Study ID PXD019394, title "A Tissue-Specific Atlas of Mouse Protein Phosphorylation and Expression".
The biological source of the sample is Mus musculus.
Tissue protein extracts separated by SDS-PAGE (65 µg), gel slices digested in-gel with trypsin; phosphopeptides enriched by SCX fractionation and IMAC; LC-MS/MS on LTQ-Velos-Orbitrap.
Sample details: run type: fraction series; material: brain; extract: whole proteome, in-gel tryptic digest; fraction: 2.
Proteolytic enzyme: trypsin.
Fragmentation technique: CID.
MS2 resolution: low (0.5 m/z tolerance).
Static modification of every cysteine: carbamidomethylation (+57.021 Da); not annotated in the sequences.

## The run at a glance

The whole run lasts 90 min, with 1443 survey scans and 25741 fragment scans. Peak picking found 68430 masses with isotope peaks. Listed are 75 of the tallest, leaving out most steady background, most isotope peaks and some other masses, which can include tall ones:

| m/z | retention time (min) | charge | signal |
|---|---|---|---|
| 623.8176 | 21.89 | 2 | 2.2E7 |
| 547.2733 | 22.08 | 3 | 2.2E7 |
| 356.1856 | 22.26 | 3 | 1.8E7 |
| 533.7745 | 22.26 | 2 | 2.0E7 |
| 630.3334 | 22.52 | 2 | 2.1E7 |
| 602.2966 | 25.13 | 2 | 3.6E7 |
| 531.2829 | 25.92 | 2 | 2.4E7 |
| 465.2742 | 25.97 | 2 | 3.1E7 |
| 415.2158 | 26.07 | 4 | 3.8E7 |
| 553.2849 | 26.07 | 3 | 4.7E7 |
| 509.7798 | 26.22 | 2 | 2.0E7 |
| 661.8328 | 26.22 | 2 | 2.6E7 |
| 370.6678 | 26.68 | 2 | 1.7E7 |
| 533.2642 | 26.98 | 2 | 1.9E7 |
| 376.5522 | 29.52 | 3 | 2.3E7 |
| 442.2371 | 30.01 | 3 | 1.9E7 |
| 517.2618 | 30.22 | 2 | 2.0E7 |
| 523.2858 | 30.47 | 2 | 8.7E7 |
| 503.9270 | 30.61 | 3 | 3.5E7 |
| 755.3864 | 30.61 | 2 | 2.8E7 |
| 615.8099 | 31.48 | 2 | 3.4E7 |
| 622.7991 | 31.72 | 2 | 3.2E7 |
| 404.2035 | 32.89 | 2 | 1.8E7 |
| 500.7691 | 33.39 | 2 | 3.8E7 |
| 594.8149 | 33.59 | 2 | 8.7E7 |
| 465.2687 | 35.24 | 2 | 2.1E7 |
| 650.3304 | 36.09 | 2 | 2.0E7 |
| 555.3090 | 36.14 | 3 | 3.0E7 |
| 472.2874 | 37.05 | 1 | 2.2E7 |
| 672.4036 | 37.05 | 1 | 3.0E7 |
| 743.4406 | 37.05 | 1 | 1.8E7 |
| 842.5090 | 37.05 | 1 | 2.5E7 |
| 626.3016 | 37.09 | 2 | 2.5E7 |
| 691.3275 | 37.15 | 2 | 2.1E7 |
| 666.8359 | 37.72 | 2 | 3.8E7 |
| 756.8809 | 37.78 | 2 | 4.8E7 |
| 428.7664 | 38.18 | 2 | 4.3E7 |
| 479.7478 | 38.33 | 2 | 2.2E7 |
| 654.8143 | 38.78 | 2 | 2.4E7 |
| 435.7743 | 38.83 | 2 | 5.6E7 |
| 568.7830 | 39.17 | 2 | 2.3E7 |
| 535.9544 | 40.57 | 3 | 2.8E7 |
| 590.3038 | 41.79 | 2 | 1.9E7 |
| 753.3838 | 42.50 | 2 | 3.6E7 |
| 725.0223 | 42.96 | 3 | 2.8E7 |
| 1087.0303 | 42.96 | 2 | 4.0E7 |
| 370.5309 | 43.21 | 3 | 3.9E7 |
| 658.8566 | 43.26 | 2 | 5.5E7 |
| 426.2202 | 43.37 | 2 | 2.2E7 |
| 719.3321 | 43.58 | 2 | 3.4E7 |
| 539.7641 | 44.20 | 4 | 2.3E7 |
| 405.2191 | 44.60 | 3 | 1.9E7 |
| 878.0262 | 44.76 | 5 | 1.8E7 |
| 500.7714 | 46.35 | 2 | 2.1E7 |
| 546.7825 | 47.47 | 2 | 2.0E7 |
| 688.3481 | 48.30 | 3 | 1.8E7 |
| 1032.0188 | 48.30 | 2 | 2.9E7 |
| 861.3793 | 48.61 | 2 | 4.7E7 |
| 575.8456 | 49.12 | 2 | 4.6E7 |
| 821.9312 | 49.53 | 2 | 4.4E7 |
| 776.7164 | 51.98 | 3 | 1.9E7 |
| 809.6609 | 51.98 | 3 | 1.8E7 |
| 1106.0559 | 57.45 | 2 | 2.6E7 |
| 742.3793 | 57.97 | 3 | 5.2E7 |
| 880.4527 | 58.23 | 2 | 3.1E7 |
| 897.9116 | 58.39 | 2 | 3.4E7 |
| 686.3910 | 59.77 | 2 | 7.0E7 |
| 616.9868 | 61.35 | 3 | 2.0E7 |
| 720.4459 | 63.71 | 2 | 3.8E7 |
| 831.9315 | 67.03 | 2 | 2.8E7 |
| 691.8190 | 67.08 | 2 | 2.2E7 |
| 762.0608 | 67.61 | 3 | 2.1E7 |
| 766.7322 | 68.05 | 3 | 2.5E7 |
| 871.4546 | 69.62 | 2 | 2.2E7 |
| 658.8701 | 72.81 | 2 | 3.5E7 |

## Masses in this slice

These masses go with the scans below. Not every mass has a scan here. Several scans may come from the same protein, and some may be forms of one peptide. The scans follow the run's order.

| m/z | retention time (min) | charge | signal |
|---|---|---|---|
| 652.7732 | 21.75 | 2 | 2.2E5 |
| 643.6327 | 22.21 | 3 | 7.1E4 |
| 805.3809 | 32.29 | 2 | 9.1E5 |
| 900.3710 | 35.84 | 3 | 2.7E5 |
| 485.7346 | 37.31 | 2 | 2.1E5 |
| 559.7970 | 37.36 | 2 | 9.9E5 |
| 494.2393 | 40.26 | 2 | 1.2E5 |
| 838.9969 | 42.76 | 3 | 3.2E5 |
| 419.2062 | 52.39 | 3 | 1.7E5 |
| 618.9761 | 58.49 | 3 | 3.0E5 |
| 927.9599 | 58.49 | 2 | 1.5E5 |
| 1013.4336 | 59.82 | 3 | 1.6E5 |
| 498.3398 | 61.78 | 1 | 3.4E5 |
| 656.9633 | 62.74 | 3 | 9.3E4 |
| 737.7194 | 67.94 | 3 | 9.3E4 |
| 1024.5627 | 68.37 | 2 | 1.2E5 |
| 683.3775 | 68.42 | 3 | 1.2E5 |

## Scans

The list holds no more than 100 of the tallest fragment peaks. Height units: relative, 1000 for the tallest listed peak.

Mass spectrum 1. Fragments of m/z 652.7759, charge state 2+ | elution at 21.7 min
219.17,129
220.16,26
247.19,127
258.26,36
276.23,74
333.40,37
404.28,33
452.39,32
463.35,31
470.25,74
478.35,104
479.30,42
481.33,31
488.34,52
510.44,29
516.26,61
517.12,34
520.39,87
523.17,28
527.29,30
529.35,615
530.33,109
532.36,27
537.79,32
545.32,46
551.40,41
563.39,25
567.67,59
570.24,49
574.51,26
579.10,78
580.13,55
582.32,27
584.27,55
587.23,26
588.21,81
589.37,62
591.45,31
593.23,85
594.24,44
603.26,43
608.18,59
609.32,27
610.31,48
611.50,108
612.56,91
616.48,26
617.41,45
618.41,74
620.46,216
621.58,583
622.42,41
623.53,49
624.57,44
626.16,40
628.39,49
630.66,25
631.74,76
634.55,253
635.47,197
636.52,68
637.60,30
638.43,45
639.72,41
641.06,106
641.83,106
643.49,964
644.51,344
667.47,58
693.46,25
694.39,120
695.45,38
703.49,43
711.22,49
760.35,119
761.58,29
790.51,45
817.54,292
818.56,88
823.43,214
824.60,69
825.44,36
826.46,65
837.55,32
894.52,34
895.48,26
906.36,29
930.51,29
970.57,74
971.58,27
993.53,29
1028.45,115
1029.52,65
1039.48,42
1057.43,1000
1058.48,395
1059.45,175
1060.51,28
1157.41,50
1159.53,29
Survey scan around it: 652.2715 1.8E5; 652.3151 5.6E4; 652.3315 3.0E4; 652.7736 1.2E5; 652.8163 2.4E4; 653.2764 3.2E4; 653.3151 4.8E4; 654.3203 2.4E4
Interpretation: no reliable match

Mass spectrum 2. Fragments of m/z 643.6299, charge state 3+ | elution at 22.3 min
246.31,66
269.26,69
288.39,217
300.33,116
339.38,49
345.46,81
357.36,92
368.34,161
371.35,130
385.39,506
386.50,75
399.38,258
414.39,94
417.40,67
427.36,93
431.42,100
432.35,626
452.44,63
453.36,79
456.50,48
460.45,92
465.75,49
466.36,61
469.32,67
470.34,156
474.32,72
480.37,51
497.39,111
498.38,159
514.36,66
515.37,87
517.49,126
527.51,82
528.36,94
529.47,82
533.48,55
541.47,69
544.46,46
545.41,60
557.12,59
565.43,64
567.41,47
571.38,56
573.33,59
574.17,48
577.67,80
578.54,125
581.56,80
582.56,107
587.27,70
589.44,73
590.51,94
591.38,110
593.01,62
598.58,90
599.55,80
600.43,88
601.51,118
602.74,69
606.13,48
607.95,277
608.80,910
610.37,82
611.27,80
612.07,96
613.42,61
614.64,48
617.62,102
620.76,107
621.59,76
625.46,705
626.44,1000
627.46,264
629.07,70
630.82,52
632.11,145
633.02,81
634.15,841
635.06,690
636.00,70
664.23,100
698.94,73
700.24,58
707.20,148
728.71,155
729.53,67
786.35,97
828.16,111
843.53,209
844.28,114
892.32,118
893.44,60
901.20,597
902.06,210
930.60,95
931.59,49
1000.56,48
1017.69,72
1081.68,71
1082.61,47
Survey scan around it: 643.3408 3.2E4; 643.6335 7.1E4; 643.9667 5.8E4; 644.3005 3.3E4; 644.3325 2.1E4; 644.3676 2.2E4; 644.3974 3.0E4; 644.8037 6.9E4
Interpretation: KDDDENGPKPNSDLEAGK
Confidence: very high
Protein: Sodium channel protein type 1 subunit alpha (Scn1a, A2APX8)
Peak annotations: 474.32 b4; 517.49 y5; 578.54 y11²⁺; 664.23 y13²⁺; 700.24 b6-NH3; 707.20 b13²⁺; 728.71 y14²⁺; 786.35 y15²⁺; 828.16 b15²⁺; 843.53 y16²⁺; 901.20 y17²⁺; 930.60 y9; 931.59 y9 M+1

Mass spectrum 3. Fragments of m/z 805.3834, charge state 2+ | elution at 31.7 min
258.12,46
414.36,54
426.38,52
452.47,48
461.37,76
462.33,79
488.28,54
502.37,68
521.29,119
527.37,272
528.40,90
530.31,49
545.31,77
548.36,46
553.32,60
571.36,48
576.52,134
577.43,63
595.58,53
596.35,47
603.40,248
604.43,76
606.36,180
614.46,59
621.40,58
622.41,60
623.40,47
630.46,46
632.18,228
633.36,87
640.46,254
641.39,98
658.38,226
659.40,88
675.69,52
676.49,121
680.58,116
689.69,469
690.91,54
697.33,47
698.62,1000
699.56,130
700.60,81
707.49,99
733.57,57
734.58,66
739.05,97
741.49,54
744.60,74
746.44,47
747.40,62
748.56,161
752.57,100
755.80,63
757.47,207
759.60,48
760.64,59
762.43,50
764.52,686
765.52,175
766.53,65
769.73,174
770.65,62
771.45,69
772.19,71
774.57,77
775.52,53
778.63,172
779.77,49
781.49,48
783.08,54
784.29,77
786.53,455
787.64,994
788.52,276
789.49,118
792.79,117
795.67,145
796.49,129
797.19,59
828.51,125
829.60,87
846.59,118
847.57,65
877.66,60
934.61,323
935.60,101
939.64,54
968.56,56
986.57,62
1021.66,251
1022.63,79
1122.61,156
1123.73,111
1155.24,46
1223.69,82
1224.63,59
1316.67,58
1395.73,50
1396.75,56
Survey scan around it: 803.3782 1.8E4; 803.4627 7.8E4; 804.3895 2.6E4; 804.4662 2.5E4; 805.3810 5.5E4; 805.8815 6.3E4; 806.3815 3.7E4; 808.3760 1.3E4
Interpretation: DVN[+0.9840]GTTSGIGTGSSVEK
Confidence: high
Protein: Sodium channel protein type 1 subunit alpha (Scn1a, A2APX8)
Peak annotations: 462.33 y4; 488.28 b5; 571.36 b6-H2O; 603.40 y13-H2O²⁺; 606.36 y6; 658.38 b7-H2O; 676.49 b7; 689.69 y15-H2O²⁺; 698.62 y15²⁺; 707.49 y7; 746.44 y8-H2O; 764.52 y8; 765.52 y8 M+1; 828.51 b9-H2O; 846.59 b9; 847.57 b9 M+1; 877.66 y9; 934.61 y10; 935.60 y10 M+1; 986.57 b11-H2O; 1021.66 y11; 1022.63 y11 M+1; 1122.61 y12; 1123.73 y12 M+1; 1223.69 y13; 1224.63 y13 M+1; 1316.67 b15-H2O; 1395.73 y15

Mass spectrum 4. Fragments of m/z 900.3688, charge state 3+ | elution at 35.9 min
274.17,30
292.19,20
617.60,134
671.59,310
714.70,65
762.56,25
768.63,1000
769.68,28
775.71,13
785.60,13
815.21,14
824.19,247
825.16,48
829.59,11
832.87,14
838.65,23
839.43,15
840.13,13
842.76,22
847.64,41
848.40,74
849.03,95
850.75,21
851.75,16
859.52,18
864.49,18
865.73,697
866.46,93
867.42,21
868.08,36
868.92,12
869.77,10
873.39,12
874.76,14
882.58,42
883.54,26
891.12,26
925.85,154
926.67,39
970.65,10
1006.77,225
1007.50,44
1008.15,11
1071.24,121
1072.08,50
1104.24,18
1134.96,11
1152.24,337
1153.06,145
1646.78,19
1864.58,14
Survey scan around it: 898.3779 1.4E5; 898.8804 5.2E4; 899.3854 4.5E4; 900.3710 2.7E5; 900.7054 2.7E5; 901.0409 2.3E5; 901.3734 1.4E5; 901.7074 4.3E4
Interpretation: none found

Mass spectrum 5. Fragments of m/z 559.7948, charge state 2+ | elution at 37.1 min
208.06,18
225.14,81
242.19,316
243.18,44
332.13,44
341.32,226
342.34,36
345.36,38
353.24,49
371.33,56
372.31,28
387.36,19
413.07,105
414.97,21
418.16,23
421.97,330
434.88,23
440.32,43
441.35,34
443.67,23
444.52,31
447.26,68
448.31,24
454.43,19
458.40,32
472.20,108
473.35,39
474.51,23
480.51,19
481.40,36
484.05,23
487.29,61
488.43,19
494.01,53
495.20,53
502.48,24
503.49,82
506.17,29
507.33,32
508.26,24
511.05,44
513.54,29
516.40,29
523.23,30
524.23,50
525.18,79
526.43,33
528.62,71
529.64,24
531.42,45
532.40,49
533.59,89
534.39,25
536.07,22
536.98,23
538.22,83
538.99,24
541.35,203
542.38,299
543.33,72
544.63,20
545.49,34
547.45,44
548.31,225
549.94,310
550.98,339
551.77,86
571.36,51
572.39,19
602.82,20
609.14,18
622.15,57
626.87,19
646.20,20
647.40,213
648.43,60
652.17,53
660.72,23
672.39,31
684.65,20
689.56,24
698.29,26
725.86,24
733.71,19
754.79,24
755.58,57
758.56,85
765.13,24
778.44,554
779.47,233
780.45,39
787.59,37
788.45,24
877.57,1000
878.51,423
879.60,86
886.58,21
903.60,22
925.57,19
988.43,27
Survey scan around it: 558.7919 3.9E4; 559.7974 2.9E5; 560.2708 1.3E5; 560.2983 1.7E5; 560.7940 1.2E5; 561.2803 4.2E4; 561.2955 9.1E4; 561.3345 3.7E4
Interpretation: LQVMVTDAGGK
Confidence: very high
Protein: Tln2 protein (Tln2, Q68FD6)
Peak annotations: 225.14 b2-NH3; 242.19 b2; 341.32 b3; 447.26 y5; 448.31 y5 M+1; 472.20 b4; 473.35 b4 M+1; 503.49 y10²⁺; 548.31 y6; 550.98 precursor-H2O²⁺; 571.36 b5; 572.39 b5 M+1; 647.40 y7; 648.43 y7 M+1; 672.39 b6; 778.44 y8; 779.47 y8 M+1; 877.57 y9; 878.51 y9 M+1

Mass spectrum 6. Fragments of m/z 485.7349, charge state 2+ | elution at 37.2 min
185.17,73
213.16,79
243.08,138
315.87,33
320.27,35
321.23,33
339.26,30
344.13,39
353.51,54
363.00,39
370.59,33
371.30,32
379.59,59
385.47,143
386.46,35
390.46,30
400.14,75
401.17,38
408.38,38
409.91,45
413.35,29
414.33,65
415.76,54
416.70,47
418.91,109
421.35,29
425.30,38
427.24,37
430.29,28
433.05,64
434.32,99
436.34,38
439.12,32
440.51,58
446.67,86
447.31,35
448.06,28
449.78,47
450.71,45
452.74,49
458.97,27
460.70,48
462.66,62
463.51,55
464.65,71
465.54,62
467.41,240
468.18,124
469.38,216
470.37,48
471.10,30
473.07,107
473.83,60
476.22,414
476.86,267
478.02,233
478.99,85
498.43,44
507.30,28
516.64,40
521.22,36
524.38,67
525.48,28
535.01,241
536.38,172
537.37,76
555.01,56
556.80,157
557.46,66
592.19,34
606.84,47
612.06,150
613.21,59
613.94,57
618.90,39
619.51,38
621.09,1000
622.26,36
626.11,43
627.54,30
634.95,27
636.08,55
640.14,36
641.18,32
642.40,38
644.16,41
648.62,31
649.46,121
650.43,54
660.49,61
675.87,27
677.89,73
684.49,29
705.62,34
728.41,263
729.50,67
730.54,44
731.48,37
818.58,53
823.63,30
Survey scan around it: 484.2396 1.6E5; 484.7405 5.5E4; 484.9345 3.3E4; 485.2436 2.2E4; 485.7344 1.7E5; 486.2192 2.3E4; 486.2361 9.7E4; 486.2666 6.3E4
Interpretation: not identified

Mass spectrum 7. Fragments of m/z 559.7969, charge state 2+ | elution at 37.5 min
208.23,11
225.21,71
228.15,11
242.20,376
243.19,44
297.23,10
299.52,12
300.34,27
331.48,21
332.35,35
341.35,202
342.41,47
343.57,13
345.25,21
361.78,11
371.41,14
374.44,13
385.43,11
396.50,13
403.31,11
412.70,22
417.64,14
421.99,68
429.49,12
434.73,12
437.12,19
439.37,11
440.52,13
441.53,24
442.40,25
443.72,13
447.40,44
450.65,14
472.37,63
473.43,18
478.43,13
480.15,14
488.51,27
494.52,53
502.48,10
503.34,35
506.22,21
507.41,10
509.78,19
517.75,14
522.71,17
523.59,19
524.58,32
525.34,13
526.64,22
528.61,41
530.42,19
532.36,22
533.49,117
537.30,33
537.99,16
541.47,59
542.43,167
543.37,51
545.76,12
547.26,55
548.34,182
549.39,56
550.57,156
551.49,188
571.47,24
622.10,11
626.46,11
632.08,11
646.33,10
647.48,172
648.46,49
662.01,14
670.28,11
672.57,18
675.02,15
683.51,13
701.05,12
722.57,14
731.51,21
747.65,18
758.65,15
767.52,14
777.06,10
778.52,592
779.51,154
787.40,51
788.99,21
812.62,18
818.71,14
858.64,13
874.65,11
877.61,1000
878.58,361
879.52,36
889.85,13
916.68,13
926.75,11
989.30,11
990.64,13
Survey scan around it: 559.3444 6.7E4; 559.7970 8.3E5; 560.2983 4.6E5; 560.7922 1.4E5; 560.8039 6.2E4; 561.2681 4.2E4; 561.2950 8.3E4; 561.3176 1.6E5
Same precursor as scan 5 and at about the same time. Recurring here: scan 5's b4, b5, y5, y6, y7, y8, y9 and y10²⁺.
Interpretation: LQVMVTDAGGK
Confidence: very high
Protein: Tln2 protein (Tln2, Q68FD6)
Peak annotations: 225.21 b2-NH3; 242.20 b2; 332.35 y4; 341.35 b3; 447.40 y5; 472.37 b4; 473.43 b4 M+1; 503.34 y10²⁺; 548.34 y6; 549.39 y6 M+1; 550.57 precursor-H2O²⁺; 571.47 b5; 647.48 y7; 648.46 y7 M+1; 778.52 y8; 779.51 y8 M+1; 787.40 b7; 877.61 y9; 878.58 y9 M+1

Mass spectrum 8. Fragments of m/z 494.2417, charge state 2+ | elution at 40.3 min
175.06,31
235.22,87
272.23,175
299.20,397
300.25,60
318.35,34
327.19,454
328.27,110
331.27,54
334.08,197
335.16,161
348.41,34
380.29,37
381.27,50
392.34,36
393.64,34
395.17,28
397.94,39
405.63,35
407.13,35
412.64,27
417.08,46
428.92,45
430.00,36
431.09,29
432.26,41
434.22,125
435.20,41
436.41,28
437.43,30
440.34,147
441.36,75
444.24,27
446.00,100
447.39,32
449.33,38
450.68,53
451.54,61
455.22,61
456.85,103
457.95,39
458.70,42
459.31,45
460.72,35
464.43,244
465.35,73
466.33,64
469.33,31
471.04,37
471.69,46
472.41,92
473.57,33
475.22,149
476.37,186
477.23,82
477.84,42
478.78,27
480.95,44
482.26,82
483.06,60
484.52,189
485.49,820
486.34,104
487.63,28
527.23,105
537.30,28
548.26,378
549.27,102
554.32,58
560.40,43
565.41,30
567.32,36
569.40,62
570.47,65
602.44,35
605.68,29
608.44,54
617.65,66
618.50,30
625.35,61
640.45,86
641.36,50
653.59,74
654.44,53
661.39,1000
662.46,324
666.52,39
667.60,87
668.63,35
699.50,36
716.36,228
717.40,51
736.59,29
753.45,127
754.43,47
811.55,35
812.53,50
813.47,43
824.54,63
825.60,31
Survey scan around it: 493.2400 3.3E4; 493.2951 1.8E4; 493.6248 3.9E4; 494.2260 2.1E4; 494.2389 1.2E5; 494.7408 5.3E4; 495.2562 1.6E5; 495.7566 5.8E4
Interpretation: YYLNVCR
Confidence: very high
Protein: Cation-independent mannose-6-phosphate receptor (Igf2r, Q07113)
Peak annotations: 175.06 y1; 299.20 a2; 327.19 b2; 335.16 y2; 434.22 y3; 435.20 y3 M+1; 440.34 b3; 485.49 precursor-H2O²⁺; 537.30 b4-NH3; 548.26 y4; 549.27 y4 M+1; 554.32 b4; 661.39 y5; 662.46 y5 M+1

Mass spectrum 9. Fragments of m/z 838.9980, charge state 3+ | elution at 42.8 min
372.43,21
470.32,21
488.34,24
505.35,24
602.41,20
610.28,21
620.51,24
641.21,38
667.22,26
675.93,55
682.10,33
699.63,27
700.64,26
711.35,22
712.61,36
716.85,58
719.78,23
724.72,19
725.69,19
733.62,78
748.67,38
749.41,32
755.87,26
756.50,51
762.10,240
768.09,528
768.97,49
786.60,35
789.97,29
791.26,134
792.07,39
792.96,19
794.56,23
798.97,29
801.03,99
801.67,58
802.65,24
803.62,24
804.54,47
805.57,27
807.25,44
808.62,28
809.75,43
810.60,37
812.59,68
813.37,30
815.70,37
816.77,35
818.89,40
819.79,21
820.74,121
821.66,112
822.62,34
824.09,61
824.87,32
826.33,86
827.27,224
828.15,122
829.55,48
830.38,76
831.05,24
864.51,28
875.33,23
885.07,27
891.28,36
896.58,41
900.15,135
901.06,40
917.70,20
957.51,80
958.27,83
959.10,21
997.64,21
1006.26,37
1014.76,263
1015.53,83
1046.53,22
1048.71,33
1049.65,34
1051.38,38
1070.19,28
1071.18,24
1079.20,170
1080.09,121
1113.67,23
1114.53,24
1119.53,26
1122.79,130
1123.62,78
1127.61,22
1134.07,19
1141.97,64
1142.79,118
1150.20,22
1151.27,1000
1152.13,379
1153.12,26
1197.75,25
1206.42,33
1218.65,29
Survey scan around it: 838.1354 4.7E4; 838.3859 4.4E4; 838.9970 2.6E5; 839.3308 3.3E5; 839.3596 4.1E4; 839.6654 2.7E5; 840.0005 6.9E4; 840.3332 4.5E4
Interpretation: DVGSENDFADDEHSTFEDNESR
Confidence: very high
Protein: Sodium channel protein type 1 subunit alpha (Scn1a, A2APX8)
Peak annotations: 505.35 y4; 749.41 y6; 768.09 y20³⁺; 791.26 y13²⁺; 826.33 y14²⁺; 900.15 y15²⁺; 1014.76 y17²⁺; 1079.20 y18²⁺; 1122.79 y19²⁺; 1151.27 y20²⁺

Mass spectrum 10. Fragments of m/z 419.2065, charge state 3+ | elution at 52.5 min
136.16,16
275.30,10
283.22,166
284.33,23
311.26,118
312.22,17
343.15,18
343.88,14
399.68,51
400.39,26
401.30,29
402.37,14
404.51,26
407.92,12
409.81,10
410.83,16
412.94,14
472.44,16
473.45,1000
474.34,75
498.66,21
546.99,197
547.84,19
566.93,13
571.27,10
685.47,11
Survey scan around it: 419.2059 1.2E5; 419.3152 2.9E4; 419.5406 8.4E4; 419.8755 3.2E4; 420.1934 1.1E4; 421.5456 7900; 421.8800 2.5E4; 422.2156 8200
Interpretation: YFFINVCHR
Confidence: very high
Protein: Cation-independent mannose-6-phosphate receptor (Igf2r, Q07113)
Peak annotations: 283.22 a2; 311.26 b2; 399.68 y6²⁺; 473.45 y7²⁺; 546.99 y8²⁺

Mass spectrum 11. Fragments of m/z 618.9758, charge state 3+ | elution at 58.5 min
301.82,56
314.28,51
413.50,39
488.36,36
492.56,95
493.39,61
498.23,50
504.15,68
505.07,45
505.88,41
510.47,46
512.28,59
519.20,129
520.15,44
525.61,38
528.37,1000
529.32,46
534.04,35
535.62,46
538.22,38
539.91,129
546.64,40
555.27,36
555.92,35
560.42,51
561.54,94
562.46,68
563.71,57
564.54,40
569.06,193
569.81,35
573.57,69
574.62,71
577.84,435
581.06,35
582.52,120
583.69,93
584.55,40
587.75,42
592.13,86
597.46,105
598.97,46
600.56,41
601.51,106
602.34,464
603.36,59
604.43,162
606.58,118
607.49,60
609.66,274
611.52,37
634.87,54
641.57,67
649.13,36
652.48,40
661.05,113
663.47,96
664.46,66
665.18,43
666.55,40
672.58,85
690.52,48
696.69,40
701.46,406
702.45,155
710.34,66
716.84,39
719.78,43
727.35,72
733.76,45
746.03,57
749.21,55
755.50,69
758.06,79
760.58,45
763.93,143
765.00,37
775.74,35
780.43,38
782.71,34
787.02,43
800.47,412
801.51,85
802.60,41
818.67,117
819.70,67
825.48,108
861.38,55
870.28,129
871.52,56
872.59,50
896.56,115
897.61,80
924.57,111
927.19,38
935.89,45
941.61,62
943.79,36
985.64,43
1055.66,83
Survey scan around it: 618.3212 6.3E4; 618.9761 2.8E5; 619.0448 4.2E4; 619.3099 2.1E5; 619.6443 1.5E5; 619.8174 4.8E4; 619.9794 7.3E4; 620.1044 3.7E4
Interpretation: HNLFATADNAVVPDGWK
Confidence: very high
Protein: Zinc finger, ZZ-type with EF hand domain 1 (Zzef1, A0A140LJ04)
Peak annotations: 512.28 b4; 528.37 b10²⁺; 569.06 b11-H2O²⁺; 577.84 b11²⁺; 602.34 y5; 603.36 y5 M+1; 663.47 y13-H2O²⁺; 672.58 y13²⁺; 701.46 y6; 702.45 y6 M+1; 755.50 b7; 800.47 y7; 801.51 y7 M+1; 870.28 b8; 985.64 y9; 1055.66 b10

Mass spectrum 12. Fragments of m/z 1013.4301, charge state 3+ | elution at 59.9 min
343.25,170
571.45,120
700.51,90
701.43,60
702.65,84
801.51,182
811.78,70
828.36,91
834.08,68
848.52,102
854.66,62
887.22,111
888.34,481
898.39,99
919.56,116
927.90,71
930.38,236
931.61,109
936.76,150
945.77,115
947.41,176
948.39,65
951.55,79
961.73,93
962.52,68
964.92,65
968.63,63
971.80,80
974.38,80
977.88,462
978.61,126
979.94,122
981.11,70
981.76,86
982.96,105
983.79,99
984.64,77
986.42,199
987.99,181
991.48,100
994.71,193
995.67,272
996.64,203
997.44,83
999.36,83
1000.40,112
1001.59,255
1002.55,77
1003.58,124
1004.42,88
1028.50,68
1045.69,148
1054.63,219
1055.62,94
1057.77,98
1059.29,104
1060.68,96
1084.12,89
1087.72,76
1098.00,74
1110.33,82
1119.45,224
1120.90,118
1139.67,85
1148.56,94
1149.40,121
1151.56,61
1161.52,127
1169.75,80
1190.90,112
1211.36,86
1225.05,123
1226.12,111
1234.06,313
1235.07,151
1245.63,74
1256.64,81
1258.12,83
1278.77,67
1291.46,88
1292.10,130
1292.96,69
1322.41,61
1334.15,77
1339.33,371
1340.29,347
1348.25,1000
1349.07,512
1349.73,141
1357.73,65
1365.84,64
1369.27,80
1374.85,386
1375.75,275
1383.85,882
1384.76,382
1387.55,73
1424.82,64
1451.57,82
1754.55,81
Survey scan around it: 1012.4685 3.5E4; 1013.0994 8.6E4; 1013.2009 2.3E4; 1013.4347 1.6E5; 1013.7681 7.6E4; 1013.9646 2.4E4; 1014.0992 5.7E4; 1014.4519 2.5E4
Interpretation: TDSTHSSN[+0.9840]ESEYTFSSEFAETEDIAPR
Confidence: low
Next best: TDSTHSSNESEYTFSSEFAETEDIAPR isolated at M+1 (very low)
Protein: Unconventional myosin-Va (Myo5a, Q99104), if the peptide is right
Peak annotations for the leading candidate: 343.25 y3; 571.45 y5; 700.51 y6; 801.51 y7; 930.38 y8; 945.77 b17²⁺; 979.94 y26³⁺; 1001.59 y9; 1002.55 y9 M+1; 1119.45 b20²⁺; 1148.56 y10; 1292.10 b23²⁺; 1322.41 b12-NH3; 1339.33 b12; 1340.29 b12 M+1; 1348.25 b24²⁺; 1383.85 b25²⁺; 1451.57 y13

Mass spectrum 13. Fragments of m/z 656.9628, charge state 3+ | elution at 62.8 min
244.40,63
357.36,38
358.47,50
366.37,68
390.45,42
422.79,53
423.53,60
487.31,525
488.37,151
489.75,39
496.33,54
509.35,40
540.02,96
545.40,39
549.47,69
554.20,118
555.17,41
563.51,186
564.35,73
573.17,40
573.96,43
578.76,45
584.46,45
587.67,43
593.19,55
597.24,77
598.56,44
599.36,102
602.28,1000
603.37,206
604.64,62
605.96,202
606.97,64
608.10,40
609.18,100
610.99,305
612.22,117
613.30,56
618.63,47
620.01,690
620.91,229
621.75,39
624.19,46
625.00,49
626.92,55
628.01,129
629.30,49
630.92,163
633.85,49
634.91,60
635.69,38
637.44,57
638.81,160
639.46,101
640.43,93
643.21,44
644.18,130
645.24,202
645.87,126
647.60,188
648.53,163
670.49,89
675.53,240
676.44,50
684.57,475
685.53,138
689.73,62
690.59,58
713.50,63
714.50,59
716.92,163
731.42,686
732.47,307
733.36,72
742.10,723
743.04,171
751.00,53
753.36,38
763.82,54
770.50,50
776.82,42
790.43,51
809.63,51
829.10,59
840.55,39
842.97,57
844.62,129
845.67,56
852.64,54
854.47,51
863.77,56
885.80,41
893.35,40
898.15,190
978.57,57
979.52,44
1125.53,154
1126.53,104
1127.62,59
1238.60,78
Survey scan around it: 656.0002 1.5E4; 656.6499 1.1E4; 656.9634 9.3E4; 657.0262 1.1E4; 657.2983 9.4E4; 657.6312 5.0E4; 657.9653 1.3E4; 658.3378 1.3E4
Interpretation: SSSFHVSMDFLEDPSQR
Confidence: very high
Protein: Sodium channel protein type 1 subunit alpha (Scn1a, A2APX8)
Peak annotations: 487.31 y4; 488.37 y4 M+1; 489.75 b9²⁺; 496.33 y8²⁺; 554.20 y9²⁺ or b10-H2O²⁺; 563.51 b10²⁺; 602.28 y5; 603.37 y5 M+1; 610.99 b11-H2O²⁺ or y10-NH3²⁺; 620.01 b11²⁺; 628.01 y16³⁺; 645.24 b6; 675.53 b12-H2O²⁺; 684.57 b12²⁺; 731.42 y6; 742.10 b13²⁺; 790.43 b14²⁺; 844.62 y7; 845.67 y7 M+1; 854.47 y14²⁺; 898.15 y15²⁺ or b16²⁺; 978.57 b9; 979.52 b9 M+1; 1125.53 b10; 1126.53 b10 M+1; 1238.60 b11

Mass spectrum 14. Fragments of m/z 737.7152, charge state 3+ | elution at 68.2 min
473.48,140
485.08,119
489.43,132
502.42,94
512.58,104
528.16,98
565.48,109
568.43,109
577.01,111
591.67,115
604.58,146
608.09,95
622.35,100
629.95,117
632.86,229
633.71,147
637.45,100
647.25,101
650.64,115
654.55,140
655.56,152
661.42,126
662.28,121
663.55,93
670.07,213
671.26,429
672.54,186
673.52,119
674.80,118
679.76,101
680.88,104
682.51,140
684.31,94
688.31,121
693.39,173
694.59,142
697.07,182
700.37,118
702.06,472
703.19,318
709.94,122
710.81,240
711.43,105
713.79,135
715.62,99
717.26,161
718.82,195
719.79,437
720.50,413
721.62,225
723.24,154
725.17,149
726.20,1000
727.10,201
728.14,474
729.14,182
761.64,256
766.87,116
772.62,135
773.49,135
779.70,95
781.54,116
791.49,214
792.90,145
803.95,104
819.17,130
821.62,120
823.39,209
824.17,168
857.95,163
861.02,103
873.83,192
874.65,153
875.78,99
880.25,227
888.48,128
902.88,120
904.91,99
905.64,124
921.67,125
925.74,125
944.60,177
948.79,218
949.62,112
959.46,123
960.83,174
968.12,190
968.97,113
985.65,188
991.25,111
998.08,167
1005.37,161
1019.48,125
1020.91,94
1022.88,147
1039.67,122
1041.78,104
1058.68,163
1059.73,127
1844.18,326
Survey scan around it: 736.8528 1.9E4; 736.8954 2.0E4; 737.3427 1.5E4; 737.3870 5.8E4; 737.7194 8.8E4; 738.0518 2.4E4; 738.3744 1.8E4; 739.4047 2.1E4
Interpretation: NSLHLLMETLNATTPHYVR isolated at M+1
Confidence: low
Next best: NSLHLLMETLN[+0.9840]ATTPHYVR (very low)
Protein: Unconventional myosin-Va (Myo5a, Q99104)
Peak annotations for the leading candidate: 565.48 b5; 577.01 b10²⁺; 671.26 y5; 719.79 b13²⁺; 766.87 y13²⁺; 791.49 b7-H2O; 819.17 b15²⁺; 823.39 y14²⁺; 880.25 y15²⁺; 944.60 y8; 948.79 y16²⁺; 1005.37 y17²⁺; 1039.67 b9 or y18-H2O²⁺; 1058.68 y9; 1059.73 y9 M+1

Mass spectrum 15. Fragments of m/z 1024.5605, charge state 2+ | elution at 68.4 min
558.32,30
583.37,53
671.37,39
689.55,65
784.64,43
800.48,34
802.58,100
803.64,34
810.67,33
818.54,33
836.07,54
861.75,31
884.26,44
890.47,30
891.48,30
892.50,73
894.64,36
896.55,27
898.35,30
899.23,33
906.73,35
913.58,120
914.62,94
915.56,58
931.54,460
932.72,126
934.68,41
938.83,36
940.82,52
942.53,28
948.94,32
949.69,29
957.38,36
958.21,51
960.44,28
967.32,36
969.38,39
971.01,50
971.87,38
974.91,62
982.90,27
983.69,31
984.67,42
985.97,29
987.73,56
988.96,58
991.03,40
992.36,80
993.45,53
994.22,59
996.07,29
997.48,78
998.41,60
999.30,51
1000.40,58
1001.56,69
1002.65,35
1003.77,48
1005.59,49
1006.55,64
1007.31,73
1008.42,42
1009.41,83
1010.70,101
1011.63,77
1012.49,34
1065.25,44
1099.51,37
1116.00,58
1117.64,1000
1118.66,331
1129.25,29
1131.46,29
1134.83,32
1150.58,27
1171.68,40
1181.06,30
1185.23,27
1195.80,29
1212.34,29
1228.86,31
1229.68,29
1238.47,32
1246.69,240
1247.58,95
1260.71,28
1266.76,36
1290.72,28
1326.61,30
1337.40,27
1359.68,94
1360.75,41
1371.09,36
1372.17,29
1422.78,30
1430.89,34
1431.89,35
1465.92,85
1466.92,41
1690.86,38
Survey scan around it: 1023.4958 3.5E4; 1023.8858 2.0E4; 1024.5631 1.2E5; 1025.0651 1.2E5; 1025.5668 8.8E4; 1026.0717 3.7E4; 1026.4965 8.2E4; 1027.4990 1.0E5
Interpretation: LSQFAAALEPPLNLPQPNK
Confidence: high
Protein: Sodium channel protein type 1 subunit alpha (Scn1a, A2APX8)
Peak annotations: 583.37 y5; 689.55 b7; 802.58 b8; 803.64 b8 M+1; 913.58 b9-H2O; 931.54 b9; 932.72 b9 M+1; 1010.70 b10-H2O; 1117.64 y10; 1118.66 y10 M+1; 1246.69 y11; 1247.58 y11 M+1; 1359.68 y12; 1360.75 y12 M+1; 1430.89 y13; 1431.89 y13 M+1; 1465.92 b14; 1466.92 b14 M+1; 1690.86 b16

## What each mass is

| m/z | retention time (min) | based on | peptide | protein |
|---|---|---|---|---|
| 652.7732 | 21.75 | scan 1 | unknown | - |
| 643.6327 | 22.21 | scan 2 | KDDDENGPKPNSDLEAGK | Scn1a |
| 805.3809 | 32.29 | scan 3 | DVN[+0.9840]GTTSGIGTGSSVEK | Scn1a |
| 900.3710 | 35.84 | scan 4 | unknown | - |
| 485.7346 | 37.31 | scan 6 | unknown | - |
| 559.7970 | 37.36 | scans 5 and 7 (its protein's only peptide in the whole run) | LQVMVTDAGGK | Tln2 (rests on one peptide) |
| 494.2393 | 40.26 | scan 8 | YYLNVCR | Igf2r |
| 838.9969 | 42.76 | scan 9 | DVGSENDFADDEHSTFEDNESR | Scn1a |
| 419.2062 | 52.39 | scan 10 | YFFINVCHR | Igf2r |
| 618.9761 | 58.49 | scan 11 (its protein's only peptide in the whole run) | HNLFATADNAVVPDGWK | Zzef1 (rests on one peptide) |
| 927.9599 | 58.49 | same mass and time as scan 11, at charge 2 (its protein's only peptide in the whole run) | HNLFATADNAVVPDGWK | Zzef1 (rests on one peptide) |
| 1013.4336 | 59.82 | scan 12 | TDSTHSSN[+0.9840]ESEYTFSSEFAETEDIAPR (only a guess) | Myo5a, if the peptide is right |
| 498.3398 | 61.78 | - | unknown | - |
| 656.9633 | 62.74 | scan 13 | SSSFHVSMDFLEDPSQR | Scn1a |
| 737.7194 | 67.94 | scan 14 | NSLHLLMETLNATTPHYVR isolated at M+1 (uncertain) | Myo5a |
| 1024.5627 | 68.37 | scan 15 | LSQFAAALEPPLNLPQPNK | Scn1a |
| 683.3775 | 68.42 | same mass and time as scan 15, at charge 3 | LSQFAAALEPPLNLPQPNK | Scn1a |

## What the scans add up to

- Scans 2, 3, 9, 13 and 15: 5 peptides of Sodium channel protein type 1 subunit alpha (Scn1a, A2APX8). These scans cover residues 42-59, 583-604, 694-710, 1078-1094 and 1828-1846 of its 2009 residues.
- Scans 8 and 10: 2 peptides of Cation-independent mannose-6-phosphate receptor (Igf2r, Q07113). These scans cover residues 507-515 and 802-808 of its 2483 residues.